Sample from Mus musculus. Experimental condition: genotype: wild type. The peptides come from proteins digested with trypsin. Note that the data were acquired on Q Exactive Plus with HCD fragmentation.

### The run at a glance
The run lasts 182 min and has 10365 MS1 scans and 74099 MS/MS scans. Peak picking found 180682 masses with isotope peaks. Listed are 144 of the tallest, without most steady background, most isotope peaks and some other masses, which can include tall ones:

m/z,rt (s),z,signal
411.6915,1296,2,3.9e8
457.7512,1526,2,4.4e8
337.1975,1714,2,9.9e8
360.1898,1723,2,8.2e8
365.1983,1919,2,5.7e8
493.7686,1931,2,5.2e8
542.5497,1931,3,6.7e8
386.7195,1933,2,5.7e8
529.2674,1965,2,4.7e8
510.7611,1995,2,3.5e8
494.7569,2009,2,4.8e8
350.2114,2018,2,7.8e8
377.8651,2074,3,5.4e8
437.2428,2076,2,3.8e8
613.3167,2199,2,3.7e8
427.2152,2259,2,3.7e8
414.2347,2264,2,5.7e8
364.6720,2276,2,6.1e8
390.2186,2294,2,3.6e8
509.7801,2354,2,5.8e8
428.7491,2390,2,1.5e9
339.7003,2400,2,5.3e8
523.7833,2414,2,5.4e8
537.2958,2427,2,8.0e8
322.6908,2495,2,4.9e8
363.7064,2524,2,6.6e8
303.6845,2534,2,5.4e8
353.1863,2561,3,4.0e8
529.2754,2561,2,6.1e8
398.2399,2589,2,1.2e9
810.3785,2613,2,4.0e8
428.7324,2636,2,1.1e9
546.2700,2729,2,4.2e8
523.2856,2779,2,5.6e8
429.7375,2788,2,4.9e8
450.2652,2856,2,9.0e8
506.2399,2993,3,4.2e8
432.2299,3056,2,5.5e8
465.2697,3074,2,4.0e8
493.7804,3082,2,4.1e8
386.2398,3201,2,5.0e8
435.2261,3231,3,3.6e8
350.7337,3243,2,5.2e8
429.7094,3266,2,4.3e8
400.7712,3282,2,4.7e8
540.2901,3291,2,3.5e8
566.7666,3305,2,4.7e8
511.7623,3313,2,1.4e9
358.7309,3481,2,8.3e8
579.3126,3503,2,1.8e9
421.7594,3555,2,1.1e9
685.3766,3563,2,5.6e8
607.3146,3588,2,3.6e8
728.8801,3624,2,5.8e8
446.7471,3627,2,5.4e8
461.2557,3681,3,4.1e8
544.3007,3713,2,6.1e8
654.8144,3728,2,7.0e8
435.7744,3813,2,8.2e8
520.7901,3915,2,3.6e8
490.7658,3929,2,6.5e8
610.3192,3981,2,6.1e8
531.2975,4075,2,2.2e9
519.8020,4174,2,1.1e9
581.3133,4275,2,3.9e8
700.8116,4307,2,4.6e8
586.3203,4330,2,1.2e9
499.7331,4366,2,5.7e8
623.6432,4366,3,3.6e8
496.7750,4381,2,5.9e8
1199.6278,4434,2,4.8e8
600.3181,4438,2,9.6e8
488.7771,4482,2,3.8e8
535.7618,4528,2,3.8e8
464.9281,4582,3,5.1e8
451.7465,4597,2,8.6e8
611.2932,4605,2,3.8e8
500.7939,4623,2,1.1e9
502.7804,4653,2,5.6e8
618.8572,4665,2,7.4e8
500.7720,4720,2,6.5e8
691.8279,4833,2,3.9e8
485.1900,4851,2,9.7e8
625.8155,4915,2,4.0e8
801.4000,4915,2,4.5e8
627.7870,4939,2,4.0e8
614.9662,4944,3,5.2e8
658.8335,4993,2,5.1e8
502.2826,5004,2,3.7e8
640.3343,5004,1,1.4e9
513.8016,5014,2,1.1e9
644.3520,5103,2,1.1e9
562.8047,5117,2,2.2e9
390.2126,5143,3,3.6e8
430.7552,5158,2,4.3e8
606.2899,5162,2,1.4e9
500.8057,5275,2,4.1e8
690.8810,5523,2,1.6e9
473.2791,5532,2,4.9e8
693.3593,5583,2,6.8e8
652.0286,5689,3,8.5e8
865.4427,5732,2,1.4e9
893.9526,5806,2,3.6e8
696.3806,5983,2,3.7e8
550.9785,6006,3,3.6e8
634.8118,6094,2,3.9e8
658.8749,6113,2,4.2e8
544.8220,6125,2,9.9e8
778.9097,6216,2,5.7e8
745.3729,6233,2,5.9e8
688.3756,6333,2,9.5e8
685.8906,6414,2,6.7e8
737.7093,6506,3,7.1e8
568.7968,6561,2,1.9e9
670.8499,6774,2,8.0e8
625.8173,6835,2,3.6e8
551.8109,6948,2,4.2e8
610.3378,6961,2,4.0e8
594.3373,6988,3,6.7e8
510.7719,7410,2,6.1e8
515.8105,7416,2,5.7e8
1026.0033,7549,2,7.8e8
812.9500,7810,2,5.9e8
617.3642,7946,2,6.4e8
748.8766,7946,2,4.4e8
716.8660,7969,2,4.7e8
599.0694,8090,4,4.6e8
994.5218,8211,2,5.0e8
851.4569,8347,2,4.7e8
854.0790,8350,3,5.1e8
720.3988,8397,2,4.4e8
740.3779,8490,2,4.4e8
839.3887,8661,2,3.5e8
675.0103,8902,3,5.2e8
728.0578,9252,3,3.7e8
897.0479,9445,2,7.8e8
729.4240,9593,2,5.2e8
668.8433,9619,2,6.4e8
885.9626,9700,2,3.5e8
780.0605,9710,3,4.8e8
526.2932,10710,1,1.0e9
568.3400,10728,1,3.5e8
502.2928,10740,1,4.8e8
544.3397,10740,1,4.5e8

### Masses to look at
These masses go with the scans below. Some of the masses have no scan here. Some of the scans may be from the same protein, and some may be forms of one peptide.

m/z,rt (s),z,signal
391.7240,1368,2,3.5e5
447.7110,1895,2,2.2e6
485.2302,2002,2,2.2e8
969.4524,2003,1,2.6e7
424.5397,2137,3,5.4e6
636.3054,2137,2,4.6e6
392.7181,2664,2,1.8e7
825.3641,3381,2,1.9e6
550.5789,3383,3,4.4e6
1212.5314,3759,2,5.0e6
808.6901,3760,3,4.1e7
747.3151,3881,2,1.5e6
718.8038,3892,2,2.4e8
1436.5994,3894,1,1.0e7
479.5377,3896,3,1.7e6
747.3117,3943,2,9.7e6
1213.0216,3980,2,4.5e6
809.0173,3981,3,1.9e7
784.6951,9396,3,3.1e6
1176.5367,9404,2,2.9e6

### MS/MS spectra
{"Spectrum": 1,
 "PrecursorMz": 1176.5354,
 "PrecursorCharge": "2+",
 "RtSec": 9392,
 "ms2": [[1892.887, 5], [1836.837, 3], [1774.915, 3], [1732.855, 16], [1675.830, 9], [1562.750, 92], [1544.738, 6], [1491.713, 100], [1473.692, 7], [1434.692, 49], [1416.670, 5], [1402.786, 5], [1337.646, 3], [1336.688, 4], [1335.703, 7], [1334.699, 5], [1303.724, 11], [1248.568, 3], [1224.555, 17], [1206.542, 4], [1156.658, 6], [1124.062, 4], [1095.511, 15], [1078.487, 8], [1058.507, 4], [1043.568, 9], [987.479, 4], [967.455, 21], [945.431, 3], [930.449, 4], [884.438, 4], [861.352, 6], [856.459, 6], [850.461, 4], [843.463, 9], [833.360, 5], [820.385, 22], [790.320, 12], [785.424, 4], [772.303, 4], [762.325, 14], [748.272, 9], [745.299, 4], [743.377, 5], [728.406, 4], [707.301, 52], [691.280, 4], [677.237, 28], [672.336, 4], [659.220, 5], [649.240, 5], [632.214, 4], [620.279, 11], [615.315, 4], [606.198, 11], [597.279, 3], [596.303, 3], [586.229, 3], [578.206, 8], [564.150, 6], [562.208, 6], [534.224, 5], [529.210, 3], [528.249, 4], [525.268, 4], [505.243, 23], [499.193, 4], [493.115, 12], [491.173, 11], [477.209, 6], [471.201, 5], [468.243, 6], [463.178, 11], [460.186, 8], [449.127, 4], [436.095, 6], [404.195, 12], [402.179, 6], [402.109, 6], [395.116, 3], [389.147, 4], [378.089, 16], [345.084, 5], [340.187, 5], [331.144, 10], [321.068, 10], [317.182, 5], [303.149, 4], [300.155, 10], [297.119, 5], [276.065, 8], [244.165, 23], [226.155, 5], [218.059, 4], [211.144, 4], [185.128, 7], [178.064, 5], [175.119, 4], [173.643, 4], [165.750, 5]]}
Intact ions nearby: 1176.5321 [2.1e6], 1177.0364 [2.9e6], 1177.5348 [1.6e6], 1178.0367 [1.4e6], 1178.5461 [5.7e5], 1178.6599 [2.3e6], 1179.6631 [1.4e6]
Likeliest peptide: ALDC[Carbamidomethyl]C[Carbamidomethyl]GIAGPLEQFISDTC[Carbamidomethyl]PK
Match probability: 99%
Source protein: CD9 antigen (Cd9, P40240)
Explained peaks:
185.128  b2+
211.144  internal PL
218.059  internal C[Carbamidomethyl]G
226.155  y2-H2O+
244.165  y2+
276.065  internal DC[Carbamidomethyl]
300.155  b3+
321.068  internal C[Carbamidomethyl]C[Carbamidomethyl]
331.144  internal C[Carbamidomethyl]GI
340.187  internal PLE
378.089  internal C[Carbamidomethyl]C[Carbamidomethyl]G
389.147  internal LDC[Carbamidomethyl]
402.179  internal C[Carbamidomethyl]GIA
404.195  y3+
436.095  internal DC[Carbamidomethyl]C[Carbamidomethyl]
460.186  b4+
468.243  internal PLEQ
491.173  internal C[Carbamidomethyl]C[Carbamidomethyl]GI
493.115  internal DC[Carbamidomethyl]C[Carbamidomethyl]G
505.243  y4+
615.315  internal PLEQF
649.240  a6+
659.220  b6-H2O+
677.237  b6+
707.301  y6+
762.325  a7+
772.303  b7-H2O+
790.320  b7+
820.385  y7+
833.360  a8+
861.352  b8+
967.455  y8+
1078.487  y9-NH3+
1095.511  y9+
1206.542  y10-H2O+
1224.555  y10+
1337.646  y11+
1416.670  y12-H2O+
1434.692  y12+
1473.692  y13-H2O+
1491.713  y13+
1544.738  y14-H2O+
1562.750  y14+
1675.830  y15+
1732.855  y16+
1892.887  y17+

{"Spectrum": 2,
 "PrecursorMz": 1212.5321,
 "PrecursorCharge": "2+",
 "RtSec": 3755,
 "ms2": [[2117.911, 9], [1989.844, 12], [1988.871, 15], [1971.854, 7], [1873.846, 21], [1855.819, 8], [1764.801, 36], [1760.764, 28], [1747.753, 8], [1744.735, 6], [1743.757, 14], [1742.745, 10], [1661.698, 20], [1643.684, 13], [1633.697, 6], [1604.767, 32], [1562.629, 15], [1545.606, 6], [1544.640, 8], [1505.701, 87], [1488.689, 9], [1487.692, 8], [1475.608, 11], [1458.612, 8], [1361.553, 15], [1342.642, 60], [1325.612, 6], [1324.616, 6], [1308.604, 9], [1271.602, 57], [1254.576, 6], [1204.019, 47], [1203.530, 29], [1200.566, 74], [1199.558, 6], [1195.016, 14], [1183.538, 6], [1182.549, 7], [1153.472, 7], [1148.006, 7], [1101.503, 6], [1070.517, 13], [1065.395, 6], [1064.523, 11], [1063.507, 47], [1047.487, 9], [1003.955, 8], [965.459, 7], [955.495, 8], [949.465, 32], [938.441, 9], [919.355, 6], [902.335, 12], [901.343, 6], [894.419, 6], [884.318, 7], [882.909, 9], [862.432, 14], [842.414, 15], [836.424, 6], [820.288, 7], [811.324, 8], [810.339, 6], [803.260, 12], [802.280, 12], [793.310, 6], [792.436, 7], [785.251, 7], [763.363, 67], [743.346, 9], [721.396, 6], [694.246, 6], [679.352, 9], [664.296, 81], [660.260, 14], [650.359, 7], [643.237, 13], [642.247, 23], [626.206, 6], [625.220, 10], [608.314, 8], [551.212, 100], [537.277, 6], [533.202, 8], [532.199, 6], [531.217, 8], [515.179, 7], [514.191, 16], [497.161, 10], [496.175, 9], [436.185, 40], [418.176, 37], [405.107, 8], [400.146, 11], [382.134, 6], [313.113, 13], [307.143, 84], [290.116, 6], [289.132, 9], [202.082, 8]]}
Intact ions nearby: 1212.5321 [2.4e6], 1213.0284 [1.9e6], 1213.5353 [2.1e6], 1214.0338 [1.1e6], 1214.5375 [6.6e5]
Likeliest peptide: ESNSNQC[Carbamidomethyl]VYAAHNSVVIDEC[Carbamidomethyl]K
Match probability: 99%
Source protein: Excitatory amino acid transporter 2 (Slc1a2, P43006)
Explained peaks:
202.082  internal SN
289.132  y2-H2O+
290.116  y2-NH3+
307.143  y2+
313.113  b3-H2O+
400.146  b4-H2O+
405.107  internal DEC[Carbamidomethyl]
418.176  y3-H2O+
436.185  y3+
514.191  b5-H2O+
532.199  b5+
533.202  y4-H2O+
551.212  y4+
642.247  b6-H2O+
643.237  b6-NH3+
660.260  b6+
664.296  y5+
763.363  y6+
802.280  b7-H2O+
803.260  b7-NH3+
820.288  b7+
862.432  y7+
882.909  y15++
901.343  b8-H2O+
902.335  b8-NH3+
919.355  b8+
949.465  y8+
1003.955  y17++
1063.507  y9+
1065.395  b9-NH3+
1148.006  y20++
1182.549  y10-H2O+
1183.538  y10-NH3+
1200.566  y10+
1203.530  prec-H2O++
1204.019  prec-NH3++
1254.576  y11-NH3+
1271.602  y11+
1325.612  y12-NH3+
1342.642  y12+
1361.553  b12+
1487.692  y13-H2O+
1488.689  y13-NH3+
1505.701  y13+
1545.606  b14-NH3+
1562.629  b14+
1604.767  y14+
1633.697  a15+
1643.684  b15-H2O+
1661.698  b15+
1742.745  b16-H2O+
1743.757  b16-H2O+ isotope
1760.764  b16+
1764.801  y15+
1873.846  b17+
1971.854  b18-NH3+
1988.871  b18+
2117.911  b19+

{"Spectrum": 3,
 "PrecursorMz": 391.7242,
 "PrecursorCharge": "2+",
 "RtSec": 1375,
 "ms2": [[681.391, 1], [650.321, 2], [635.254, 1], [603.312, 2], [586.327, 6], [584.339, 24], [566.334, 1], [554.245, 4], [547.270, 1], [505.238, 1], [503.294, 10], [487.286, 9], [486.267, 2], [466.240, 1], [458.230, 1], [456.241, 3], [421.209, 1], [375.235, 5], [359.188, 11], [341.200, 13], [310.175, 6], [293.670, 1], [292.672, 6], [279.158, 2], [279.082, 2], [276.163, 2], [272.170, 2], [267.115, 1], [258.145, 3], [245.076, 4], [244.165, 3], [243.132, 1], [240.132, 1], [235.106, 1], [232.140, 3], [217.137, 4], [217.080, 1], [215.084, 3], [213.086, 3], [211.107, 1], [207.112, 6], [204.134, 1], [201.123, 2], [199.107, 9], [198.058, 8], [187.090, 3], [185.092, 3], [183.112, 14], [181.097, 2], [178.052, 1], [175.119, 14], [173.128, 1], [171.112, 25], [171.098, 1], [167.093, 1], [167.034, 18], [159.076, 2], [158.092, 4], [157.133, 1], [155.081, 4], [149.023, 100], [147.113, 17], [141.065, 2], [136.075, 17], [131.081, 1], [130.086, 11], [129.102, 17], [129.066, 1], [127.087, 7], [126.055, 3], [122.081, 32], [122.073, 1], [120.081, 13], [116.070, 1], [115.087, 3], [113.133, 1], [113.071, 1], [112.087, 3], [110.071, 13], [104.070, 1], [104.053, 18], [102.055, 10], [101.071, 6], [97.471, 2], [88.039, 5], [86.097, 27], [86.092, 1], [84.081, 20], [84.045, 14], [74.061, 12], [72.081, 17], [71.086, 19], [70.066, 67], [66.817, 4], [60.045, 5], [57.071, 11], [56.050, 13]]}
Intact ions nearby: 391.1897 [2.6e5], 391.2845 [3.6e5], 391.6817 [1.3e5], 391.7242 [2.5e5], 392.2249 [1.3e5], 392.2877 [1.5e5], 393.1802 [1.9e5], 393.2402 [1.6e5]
Likeliest peptide: TPPPGSVK
Match probability: 60%
Explained peaks:
60.045  immonium S
70.066  immonium P
72.081  immonium V
74.061  a1+
84.081  immonium K-NH3
129.102  y1-H2O+
130.086  y1-NH3+
147.113  y1+
171.112  a2+
181.097  b2-H2O+
199.107  b2+
292.672  y6++
341.200  y7++
487.286  y5+
566.334  y6-H2O+
584.339  y6+
681.391  y7+

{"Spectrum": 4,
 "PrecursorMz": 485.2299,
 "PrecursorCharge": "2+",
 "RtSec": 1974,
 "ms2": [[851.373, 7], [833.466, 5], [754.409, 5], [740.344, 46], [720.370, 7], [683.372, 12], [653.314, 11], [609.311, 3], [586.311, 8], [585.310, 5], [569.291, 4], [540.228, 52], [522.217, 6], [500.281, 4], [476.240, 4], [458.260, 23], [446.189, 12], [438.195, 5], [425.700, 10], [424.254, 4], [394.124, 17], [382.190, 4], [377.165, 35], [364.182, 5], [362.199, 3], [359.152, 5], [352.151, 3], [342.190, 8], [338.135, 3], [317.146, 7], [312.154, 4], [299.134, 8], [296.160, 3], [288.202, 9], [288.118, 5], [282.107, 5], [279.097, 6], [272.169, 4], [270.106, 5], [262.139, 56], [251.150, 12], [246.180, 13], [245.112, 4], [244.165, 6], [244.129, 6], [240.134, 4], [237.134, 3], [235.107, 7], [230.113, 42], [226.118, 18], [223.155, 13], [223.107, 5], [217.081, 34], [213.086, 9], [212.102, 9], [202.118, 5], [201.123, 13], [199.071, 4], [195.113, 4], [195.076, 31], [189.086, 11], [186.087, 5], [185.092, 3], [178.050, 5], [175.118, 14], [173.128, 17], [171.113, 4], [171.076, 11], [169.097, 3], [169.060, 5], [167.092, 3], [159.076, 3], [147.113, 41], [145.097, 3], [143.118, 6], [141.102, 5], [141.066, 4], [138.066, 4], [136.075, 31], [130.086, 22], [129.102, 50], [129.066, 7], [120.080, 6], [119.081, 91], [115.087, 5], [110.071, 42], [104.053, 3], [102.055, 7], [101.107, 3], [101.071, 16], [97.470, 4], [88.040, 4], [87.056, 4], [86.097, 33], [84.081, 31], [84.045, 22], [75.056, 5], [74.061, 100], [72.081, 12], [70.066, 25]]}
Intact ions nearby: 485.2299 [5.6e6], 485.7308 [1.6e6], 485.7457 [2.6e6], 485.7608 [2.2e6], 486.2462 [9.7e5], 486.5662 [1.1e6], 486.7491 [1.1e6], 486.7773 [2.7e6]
Likeliest peptide: TQSIYDDK
Match probability: 99%
Source protein: Excitatory amino acid transporter 2 (Slc1a2, P43006)
Explained peaks:
74.061  a1+
84.045  immonium Q-NH3
84.081  immonium K-NH3
86.097  immonium L/I
88.040  immonium D
101.071  immonium Q
101.107  immonium K
129.102  y1-H2O+
130.086  y1-NH3+
136.075  immonium Y
147.113  y1+
173.128  internal SI-CO
201.123  internal SI
202.118  a2+
212.102  b2-H2O+
213.086  b2-NH3+
230.113  b2+
244.129  y2-H2O+
245.112  y2-NH3+
262.139  y2+
279.097  internal YD
299.134  b3-H2O+
317.146  b3+
359.152  y3-H2O+
377.165  y3+
394.124  internal YDD
425.700  y7-H2O++
522.217  y4-H2O+
540.228  y4+
653.314  y5+
740.344  y6+
851.373  y7-NH3+

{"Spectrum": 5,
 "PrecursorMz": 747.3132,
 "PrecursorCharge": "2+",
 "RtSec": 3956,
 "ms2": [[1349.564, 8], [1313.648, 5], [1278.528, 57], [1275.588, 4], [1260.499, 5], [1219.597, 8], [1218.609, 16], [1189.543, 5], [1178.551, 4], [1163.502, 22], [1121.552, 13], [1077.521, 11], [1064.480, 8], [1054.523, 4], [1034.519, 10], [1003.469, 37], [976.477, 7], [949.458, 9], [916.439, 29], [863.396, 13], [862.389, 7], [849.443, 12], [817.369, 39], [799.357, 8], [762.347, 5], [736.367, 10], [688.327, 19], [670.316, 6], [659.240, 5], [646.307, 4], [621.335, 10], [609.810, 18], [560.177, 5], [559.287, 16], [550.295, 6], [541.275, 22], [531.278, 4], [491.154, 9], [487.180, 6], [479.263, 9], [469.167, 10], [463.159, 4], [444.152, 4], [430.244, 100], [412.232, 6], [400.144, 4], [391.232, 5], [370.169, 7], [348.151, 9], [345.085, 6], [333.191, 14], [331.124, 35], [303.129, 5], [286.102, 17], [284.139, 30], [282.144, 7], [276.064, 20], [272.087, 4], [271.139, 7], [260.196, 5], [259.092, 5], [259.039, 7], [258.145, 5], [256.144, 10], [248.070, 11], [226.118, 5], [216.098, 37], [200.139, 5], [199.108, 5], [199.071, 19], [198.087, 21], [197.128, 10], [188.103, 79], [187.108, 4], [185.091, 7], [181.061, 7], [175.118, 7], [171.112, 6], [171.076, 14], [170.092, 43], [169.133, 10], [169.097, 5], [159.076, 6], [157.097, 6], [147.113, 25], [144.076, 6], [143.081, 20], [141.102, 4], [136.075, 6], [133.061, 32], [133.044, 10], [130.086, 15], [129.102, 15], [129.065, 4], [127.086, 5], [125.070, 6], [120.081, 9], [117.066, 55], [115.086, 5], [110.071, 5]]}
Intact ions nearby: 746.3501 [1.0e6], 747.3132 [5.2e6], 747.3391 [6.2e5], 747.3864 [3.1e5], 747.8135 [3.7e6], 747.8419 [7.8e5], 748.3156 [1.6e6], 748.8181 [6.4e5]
Likeliest peptide: [Carbamidomethyl]-SADC[Carbamidomethyl]SVEEEPWK
Match probability: 80%
Source protein: Excitatory amino acid transporter 2 (Slc1a2, P43006), if the peptide is right
Explained peaks:
117.066  a1+
129.102  y1-H2O+
130.086  y1-NH3+
133.044  immonium C(cam)
147.113  y1+
169.097  internal SV-H2O
187.108  internal SV
188.103  a2+
198.087  b2-H2O+
216.098  b2+
248.070  internal C[Carbamidomethyl]S
256.144  internal PW-CO
259.092  internal EE
276.064  internal DC[Carbamidomethyl]
284.139  internal PW
303.129  a3+
331.124  b3+
333.191  y2+
412.232  y3-H2O+
430.244  y3+
463.159  a4+
491.154  b4+
541.275  y4-H2O+
559.287  y4+
560.177  b5-H2O+
659.240  b6-H2O+
670.316  y5-H2O+
688.327  y5+
799.357  y6-H2O+
817.369  y6+
916.439  y7+
1003.469  y8+
1163.502  y9+
1278.528  y10+
1349.564  y11+

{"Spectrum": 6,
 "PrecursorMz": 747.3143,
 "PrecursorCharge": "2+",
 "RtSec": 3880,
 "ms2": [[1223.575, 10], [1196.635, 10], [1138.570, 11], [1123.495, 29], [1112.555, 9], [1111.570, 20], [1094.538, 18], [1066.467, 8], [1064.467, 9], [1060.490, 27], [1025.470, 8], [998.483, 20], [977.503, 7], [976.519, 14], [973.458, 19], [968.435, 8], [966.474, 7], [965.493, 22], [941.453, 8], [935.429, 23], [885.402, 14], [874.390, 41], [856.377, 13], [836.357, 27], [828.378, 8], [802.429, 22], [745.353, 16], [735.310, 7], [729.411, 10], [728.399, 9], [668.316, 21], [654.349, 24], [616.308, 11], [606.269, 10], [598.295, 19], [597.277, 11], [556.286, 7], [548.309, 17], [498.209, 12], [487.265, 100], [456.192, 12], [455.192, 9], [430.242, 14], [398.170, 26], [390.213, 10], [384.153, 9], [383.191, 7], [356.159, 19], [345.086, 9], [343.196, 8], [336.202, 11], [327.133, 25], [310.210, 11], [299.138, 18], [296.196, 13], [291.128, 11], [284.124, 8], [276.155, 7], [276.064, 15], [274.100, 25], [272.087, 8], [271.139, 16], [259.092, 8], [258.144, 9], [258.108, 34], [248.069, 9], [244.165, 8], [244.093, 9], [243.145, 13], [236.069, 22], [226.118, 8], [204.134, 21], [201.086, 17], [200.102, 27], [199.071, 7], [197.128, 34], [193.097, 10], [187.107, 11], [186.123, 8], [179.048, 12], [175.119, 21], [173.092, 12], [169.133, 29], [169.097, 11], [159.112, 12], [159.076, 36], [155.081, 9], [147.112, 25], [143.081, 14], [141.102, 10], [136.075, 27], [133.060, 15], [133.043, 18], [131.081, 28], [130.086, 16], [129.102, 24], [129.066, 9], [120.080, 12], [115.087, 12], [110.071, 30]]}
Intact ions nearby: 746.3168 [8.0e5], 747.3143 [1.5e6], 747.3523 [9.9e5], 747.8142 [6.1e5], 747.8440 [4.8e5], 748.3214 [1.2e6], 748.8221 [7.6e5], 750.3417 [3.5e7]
Likeliest peptide: SADC[Carbamidomethyl]SVEEEPWK[Carbamidomethyl]
Match probability: 70%
Source protein: Excitatory amino acid transporter 2 (Slc1a2, P43006), if the peptide is right
Explained peaks:
131.081  a2+
133.043  immonium C(cam)
159.076  b2+
186.123  y1-H2O+
187.107  y1-NH3+
204.134  y1+
274.100  b3+
390.213  y2+
487.265  y3+
598.295  y4-H2O+
616.308  y4+
745.353  y5+
856.377  y6-H2O+
874.390  y6+
973.458  y7+
1060.490  y8+

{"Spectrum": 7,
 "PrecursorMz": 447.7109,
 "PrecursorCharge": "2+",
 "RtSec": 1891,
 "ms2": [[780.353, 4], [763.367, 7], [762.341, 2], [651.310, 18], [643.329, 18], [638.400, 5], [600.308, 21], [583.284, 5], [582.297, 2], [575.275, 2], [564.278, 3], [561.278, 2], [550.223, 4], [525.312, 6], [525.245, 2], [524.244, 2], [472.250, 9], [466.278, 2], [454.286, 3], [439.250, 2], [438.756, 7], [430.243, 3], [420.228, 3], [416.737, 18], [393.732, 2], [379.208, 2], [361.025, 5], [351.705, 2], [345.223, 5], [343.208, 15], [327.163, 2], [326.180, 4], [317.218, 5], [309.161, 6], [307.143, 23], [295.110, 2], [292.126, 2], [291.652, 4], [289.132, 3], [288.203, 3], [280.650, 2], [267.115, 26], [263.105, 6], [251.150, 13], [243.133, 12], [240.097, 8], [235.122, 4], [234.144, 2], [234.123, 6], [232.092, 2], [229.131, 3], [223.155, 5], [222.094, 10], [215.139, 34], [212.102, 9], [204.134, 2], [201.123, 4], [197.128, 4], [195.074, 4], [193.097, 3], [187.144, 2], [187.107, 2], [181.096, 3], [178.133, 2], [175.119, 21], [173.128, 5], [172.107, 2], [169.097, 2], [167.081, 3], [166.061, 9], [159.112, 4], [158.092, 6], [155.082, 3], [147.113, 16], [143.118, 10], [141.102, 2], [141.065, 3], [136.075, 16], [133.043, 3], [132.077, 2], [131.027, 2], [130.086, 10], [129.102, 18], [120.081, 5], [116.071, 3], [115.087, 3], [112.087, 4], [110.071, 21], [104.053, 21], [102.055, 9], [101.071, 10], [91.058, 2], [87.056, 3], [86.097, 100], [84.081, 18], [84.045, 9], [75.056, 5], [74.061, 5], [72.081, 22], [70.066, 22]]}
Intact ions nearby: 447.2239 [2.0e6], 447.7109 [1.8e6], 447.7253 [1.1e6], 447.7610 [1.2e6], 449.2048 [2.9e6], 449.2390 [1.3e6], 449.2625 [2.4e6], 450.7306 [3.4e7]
Likeliest peptide: MYQEPAR
Match probability: 98%
Source protein: Deoxyguanosine kinase, mitochondrial (Dguok, Q9QX60)
Explained peaks:
70.066  immonium P
84.045  immonium E-H2O
101.071  immonium Q
102.055  immonium E
104.053  immonium M
112.087  immonium R-NH3
136.075  immonium Y
158.092  y1-NH3+
175.119  y1+
229.131  y2-NH3+
267.115  a2+
291.652  y5-H2O++
295.110  b2+
326.180  y3-NH3+
343.208  y3+
472.250  y4+
582.297  y5-H2O+
583.284  y5-NH3+
600.308  y5+
763.367  y6+

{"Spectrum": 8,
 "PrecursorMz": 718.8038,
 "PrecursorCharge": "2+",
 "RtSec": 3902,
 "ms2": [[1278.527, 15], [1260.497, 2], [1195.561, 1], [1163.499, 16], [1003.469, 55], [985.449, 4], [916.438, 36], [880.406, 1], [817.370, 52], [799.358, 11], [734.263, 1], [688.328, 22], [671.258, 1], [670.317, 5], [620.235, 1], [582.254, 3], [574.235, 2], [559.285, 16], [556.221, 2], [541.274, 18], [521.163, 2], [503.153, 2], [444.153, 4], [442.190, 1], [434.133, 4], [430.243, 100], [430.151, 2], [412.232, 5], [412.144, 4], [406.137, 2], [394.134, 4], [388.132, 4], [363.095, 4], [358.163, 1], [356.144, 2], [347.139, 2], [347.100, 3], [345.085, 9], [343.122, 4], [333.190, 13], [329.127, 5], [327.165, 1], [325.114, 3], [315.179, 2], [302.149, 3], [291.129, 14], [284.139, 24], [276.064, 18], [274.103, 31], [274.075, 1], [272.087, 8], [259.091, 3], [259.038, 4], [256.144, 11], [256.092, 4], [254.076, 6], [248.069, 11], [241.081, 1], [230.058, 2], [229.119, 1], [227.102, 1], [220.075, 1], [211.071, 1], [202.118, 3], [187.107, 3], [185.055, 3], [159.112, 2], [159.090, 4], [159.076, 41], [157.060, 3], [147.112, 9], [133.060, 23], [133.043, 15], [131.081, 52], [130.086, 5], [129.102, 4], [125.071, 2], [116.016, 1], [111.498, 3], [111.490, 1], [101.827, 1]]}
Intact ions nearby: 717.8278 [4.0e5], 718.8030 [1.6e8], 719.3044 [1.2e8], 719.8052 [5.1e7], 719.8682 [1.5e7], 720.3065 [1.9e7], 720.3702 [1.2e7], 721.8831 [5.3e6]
Likeliest peptide: SADC[Carbamidomethyl]SVEEEPWK
Match probability: 99%
Source protein: Excitatory amino acid transporter 2 (Slc1a2, P43006)
Explained peaks:
129.102  y1-H2O+
130.086  y1-NH3+
131.081  a2+
133.043  immonium C(cam)
147.112  y1+
159.076  b2+
159.090  immonium W
159.112  internal SV-CO
187.107  internal SV
220.075  internal C[Carbamidomethyl]S-CO
227.102  internal EP
229.119  internal VE
230.058  internal C[Carbamidomethyl]S-H2O
241.081  internal EE-H2O
248.069  internal C[Carbamidomethyl]S
256.092  b3-H2O+
256.144  internal PW-CO
259.091  internal EE
274.103  b3+
276.064  internal DC[Carbamidomethyl]
284.139  internal PW
315.179  y2-H2O+
329.127  internal C[Carbamidomethyl]SV-H2O
333.190  y2+
345.085  internal DC[Carbamidomethyl]S-H2O
347.100  internal ADC[Carbamidomethyl]
347.139  internal C[Carbamidomethyl]SV
356.144  internal EEP
358.163  internal VEE
363.095  internal DC[Carbamidomethyl]S
388.132  internal EEE
406.137  a4+
412.232  y3-H2O+
430.243  y3+
434.133  b4+
503.153  b5-H2O+
521.163  b5+
541.274  y4-H2O+
559.285  y4+
582.254  y9++
620.235  b6+
670.317  y5-H2O+
688.328  y5+
799.358  y6-H2O+
817.370  y6+
916.438  y7+
1003.469  y8+
1163.499  y9+
1278.527  y10+

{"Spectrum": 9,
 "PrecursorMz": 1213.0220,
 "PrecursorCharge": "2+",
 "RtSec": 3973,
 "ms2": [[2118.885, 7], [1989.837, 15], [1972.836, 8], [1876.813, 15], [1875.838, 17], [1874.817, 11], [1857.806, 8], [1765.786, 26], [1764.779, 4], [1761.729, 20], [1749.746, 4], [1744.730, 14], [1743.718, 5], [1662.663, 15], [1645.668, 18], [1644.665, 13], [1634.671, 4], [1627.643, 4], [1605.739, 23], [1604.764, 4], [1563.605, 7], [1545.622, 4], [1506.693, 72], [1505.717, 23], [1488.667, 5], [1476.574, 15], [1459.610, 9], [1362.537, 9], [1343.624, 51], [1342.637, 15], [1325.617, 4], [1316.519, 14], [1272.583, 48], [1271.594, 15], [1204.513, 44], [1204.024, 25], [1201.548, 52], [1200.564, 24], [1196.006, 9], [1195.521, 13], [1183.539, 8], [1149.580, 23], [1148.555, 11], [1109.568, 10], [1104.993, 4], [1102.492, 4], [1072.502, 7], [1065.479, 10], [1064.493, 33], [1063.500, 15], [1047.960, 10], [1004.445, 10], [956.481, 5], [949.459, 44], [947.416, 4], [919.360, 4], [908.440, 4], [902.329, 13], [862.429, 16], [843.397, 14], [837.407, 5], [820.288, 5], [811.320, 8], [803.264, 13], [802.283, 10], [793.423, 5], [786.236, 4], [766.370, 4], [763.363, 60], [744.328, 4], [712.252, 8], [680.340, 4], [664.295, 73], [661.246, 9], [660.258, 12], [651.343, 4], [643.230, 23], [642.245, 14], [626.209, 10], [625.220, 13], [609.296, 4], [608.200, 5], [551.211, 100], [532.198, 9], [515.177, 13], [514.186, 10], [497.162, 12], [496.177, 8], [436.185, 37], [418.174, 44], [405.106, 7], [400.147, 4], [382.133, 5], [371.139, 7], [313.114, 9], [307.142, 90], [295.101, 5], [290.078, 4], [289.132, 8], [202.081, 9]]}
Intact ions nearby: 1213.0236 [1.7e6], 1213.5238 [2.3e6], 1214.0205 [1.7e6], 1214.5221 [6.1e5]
Relative to scan 2, the neutral mass is about 0.98 Da heavier. The peaks in common include that scan's b8+, y2+, y3+, y4+, y5+, y6+, y7+ and y8+. Moved by the same mass: that scan's b14+ to 1563.605, b15+ to 1662.663, b16+ to 1761.729, b17+ to 1874.817, b18+ to 1989.837.
Likeliest peptide: ESNSNQC[Carbamidomethyl]VYAAHN[Deamidated]SVVIDEC[Carbamidomethyl]K
Match probability: 90%
Source protein: Excitatory amino acid transporter 2 (Slc1a2, P43006)
Explained peaks:
202.081  internal SN
289.132  y2-H2O+
290.078  internal EC[Carbamidomethyl]
307.142  y2+
313.114  b3-H2O+
400.147  b4-H2O+
405.106  internal DEC[Carbamidomethyl]
418.174  y3-H2O+
436.185  y3+
514.186  b5-H2O+
515.177  b5-NH3+
532.198  b5+
551.211  y4+
642.245  b6-H2O+
643.230  b6-NH3+
660.258  b6+
664.295  y5+
763.363  y6+
802.283  b7-H2O+
803.264  b7-NH3+
820.288  b7+
862.429  y7+
902.329  b8-NH3+
919.360  b8+
947.416  y16++
949.459  y8+
1004.445  y17++
1047.960  y18++
1064.493  y9+
1104.993  y19++
1183.539  y10-H2O+
1201.548  y10+
1204.024  prec-H2O++
1204.513  prec-NH3++
1272.583  y11+
1325.617  y12-H2O+
1343.624  y12+
1476.574  b13+
1488.667  y13-H2O+
1506.693  y13+
1563.605  b14+
1605.739  y14+
1634.671  a15+
1644.665  b15-H2O+
1645.668  b15-NH3+
1662.663  b15+
1743.718  b16-H2O+
1744.730  b16-NH3+
1761.729  b16+
1765.786  y15+
1857.806  b17-NH3+
1874.817  b17+
1875.838  y16-H2O+
1876.813  y16-NH3+
1972.836  b18-NH3+
1989.837  b18+
2118.885  b19+

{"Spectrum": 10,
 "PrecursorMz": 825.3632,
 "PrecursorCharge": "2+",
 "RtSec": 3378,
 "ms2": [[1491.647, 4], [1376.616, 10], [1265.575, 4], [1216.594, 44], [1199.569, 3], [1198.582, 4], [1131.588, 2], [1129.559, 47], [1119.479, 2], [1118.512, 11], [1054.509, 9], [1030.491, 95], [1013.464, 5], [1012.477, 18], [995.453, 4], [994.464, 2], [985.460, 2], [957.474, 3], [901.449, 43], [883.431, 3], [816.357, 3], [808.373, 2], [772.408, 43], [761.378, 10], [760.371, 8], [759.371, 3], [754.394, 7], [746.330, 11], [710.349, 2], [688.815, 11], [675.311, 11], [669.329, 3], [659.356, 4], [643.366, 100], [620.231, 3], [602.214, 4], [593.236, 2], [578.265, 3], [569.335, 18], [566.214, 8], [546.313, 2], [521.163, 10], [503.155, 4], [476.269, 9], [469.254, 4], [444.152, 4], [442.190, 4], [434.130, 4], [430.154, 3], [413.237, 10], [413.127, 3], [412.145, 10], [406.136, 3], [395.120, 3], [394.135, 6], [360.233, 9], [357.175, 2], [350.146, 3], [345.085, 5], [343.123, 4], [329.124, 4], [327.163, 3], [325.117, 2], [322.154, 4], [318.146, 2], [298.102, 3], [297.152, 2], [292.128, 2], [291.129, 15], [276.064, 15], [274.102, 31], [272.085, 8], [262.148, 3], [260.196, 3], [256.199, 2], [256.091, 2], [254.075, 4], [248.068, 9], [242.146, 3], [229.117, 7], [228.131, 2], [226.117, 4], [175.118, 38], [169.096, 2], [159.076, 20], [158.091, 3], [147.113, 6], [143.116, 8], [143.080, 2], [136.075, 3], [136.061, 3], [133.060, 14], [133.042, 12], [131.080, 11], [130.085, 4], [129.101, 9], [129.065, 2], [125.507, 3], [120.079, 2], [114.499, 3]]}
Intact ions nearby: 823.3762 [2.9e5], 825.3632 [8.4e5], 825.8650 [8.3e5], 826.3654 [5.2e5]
Compared with scan 8, the neutral mass is about 213.12 Da heavier. The peaks in common include scan 8's b2+, b3+, b4+, b5+ and b6+. Shifted by that mass: that scan's y1+ to 360.233 (y2+ here), y2+ to 546.313 (y3+ here), y3+ to 643.366 (y4+ here), y4+ to 772.408 (y5+ here), y5+ to 901.449 (y6+ here).
Likeliest peptide: SADC[Carbamidomethyl]SVEEEPWK[Carbamidomethyl]R
Match probability: 90%
Source protein: Excitatory amino acid transporter 2 (Slc1a2, P43006)
Explained peaks:
131.080  a2+
133.042  immonium C(cam)
158.091  y1-NH3+
159.076  b2+
175.118  y1+
229.117  internal VE
248.068  internal C[Carbamidomethyl]S
256.091  b3-H2O+
274.102  b3+
276.064  internal DC[Carbamidomethyl]
360.233  y2+
406.136  a4+
434.130  b4+
469.254  internal PWK[Carbamidomethyl]
503.155  b5-H2O+
521.163  b5+
546.313  y3+
620.231  b6+
643.366  y4+
688.815  y10++
746.330  y11++
754.394  y5-H2O+
772.408  y5+
816.357  prec-H2O++
883.431  y6-H2O+
901.449  y6+
1012.477  y7-H2O+
1013.464  y7-NH3+
1030.491  y7+
1129.559  y8+
1198.582  y9-H2O+
1199.569  y9-NH3+
1216.594  y9+
1376.616  y10+
1491.647  y11+

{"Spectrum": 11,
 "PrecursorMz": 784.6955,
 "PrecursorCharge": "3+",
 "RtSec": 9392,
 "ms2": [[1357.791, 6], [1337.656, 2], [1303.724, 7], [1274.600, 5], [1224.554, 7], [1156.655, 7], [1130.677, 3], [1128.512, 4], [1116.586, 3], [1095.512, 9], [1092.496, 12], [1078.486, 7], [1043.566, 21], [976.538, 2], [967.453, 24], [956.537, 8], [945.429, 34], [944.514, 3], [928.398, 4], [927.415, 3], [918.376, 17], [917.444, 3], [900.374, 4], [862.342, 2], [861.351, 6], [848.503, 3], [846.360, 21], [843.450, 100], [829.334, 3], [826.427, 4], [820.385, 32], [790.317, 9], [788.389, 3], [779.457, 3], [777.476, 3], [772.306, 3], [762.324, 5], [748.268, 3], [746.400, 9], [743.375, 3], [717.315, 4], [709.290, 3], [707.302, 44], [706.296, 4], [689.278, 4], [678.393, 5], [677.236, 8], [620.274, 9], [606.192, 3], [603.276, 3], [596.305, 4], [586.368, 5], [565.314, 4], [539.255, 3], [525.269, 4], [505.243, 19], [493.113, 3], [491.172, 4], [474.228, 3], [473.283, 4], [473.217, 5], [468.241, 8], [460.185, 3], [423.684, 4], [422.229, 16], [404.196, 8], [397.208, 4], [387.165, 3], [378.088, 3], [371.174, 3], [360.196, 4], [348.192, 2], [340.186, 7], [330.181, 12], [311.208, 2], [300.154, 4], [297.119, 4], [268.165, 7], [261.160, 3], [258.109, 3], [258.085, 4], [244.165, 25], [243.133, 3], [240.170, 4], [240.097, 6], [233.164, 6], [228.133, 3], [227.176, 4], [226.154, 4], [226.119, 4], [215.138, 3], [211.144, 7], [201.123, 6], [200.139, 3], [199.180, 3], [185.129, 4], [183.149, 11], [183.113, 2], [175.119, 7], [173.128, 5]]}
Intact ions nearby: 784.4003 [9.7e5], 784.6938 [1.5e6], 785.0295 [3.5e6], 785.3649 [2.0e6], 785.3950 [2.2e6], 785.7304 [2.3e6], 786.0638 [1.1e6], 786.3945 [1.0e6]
The same neutral mass as scan 1, in a different charge state and at about the same time. Recurring here: scan 1's y2+, y3+, y4+, y6+, y7+, y8+, y9+ and y10+.
Likeliest peptide: ALDC[Carbamidomethyl]C[Carbamidomethyl]GIAGPLEQFISDTC[Carbamidomethyl]PK
Match probability: 99%
Source protein: CD9 antigen (Cd9, P40240)
Explained peaks:
185.129  b2+
226.119  internal AGP
226.154  y2-H2O+
244.165  y2+
268.165  internal GPL
300.154  b3+
330.181  internal FIS-H2O
340.186  internal PLE
348.192  internal FIS
378.088  internal C[Carbamidomethyl]C[Carbamidomethyl]G
387.165  y3-NH3+
397.208  internal GPLE
404.196  y3+
460.185  b4+
468.241  internal PLEQ
491.172  internal C[Carbamidomethyl]C[Carbamidomethyl]GI
493.113  internal DC[Carbamidomethyl]C[Carbamidomethyl]G
505.243  y4+
539.255  y9-H2O++
620.274  y5+
677.236  b6+
707.302  y6+
762.324  a7+
772.306  b7-H2O+
790.317  b7+
820.385  y7+
861.351  b8+
900.374  b9-H2O+
918.376  b9+
967.453  y8+
1078.486  y9-NH3+
1095.512  y9+
1128.512  b11+
1224.554  y10+

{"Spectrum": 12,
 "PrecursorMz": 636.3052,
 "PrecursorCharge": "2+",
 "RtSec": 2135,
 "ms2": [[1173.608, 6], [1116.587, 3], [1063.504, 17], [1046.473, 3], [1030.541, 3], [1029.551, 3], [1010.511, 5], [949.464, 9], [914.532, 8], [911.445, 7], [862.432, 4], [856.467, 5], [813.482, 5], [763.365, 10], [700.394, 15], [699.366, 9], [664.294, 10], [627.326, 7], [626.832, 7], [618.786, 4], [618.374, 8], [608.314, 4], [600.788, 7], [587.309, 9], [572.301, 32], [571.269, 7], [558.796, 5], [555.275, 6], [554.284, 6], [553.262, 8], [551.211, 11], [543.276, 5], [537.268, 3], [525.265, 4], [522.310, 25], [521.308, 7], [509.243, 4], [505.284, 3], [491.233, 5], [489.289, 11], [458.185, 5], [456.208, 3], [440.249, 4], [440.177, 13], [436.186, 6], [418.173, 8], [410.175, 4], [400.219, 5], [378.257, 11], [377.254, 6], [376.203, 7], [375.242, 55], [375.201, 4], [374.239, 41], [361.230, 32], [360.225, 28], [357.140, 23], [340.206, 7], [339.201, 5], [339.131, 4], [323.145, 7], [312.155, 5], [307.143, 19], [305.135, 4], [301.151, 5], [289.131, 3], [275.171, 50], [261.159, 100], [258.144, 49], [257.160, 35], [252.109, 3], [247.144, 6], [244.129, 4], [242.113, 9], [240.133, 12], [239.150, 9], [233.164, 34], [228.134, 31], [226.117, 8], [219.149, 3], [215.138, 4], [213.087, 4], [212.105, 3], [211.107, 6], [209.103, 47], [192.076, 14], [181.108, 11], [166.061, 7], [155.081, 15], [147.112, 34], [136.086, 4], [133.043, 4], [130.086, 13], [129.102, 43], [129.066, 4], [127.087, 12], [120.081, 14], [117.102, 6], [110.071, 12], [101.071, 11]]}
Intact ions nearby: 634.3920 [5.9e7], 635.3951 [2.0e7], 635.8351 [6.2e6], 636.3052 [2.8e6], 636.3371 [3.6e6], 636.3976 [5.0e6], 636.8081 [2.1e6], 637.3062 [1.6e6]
Relative to scan 2, the neutral mass is about 1152.45 Da lighter. Recurring here: scan 2's y2+, y3+, y4+, y5+, y6+, y7+, y8+ and y9+. Shifted by that mass: that scan's b12+ to 209.103 (b2+ here), b14+ to 410.175 (b4+ here), b15+ to 509.243 (b5+ here), b16+ to 608.314 (b6+ here).
Likeliest peptide: AHNSVVIDEC[Carbamidomethyl]K
Match probability: 99%
Source protein: Excitatory amino acid transporter 2 (Slc1a2, P43006)
Explained peaks:
110.071  immonium H
129.102  y1-H2O+
130.086  y1-NH3+
133.043  immonium C(cam)
147.112  y1+
181.108  a2+
209.103  b2+
289.131  y2-H2O+
301.151  internal NSV
305.135  b3-H2O+
307.143  y2+
323.145  b3+
400.219  internal NSVV
410.175  b4+
418.173  y3-H2O+
436.186  y3+
491.233  b5-H2O+
509.243  b5+
551.211  y4+
600.788  y10++
608.314  b6+
664.294  y5+
763.365  y6+
862.432  y7+
949.464  y8+
1046.473  y9-NH3+
1063.504  y9+

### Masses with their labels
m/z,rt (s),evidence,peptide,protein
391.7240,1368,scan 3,TPPPGSVK (uncertain),-
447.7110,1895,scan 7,MYQEPAR,Dguok
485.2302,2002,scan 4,TQSIYDDK,Slc1a2
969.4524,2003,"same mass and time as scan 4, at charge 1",TQSIYDDK,Slc1a2
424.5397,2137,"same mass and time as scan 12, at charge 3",AHNSVVIDEC[Carbamidomethyl]K,Slc1a2
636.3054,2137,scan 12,AHNSVVIDEC[Carbamidomethyl]K,Slc1a2
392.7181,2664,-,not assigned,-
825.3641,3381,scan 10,SADC[Carbamidomethyl]SVEEEPWK[Carbamidomethyl]R,Slc1a2
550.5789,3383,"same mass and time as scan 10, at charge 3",SADC[Carbamidomethyl]SVEEEPWK[Carbamidomethyl]R,Slc1a2
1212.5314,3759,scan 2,ESNSNQC[Carbamidomethyl]VYAAHNSVVIDEC[Carbamidomethyl]K,Slc1a2
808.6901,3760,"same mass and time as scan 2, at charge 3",ESNSNQC[Carbamidomethyl]VYAAHNSVVIDEC[Carbamidomethyl]K,Slc1a2
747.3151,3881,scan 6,SADC[Carbamidomethyl]SVEEEPWK[Carbamidomethyl] (uncertain),"Slc1a2, if the peptide is right"
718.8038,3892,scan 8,SADC[Carbamidomethyl]SVEEEPWK,Slc1a2
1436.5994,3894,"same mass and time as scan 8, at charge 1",SADC[Carbamidomethyl]SVEEEPWK,Slc1a2
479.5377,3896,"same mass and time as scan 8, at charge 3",SADC[Carbamidomethyl]SVEEEPWK,Slc1a2
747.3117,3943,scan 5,[Carbamidomethyl]-SADC[Carbamidomethyl]SVEEEPWK (uncertain),"Slc1a2, if the peptide is right"
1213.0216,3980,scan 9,ESNSNQC[Carbamidomethyl]VYAAHN[Deamidated]SVVIDEC[Carbamidomethyl]K,Slc1a2
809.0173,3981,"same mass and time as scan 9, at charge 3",ESNSNQC[Carbamidomethyl]VYAAHN[Deamidated]SVVIDEC[Carbamidomethyl]K,Slc1a2
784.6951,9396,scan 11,ALDC[Carbamidomethyl]C[Carbamidomethyl]GIAGPLEQFISDTC[Carbamidomethyl]PK,Cd9
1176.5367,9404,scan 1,ALDC[Carbamidomethyl]C[Carbamidomethyl]GIAGPLEQFISDTC[Carbamidomethyl]PK,Cd9

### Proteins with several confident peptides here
- Scans 2, 4, 8, 9, 10 and 12: 5 peptides of Excitatory amino acid transporter 2 (Slc1a2, P43006). These scans cover residues 518-525, 529-549 and 558-570 of its 572 residues. Scans 5 and 6 may belong here too.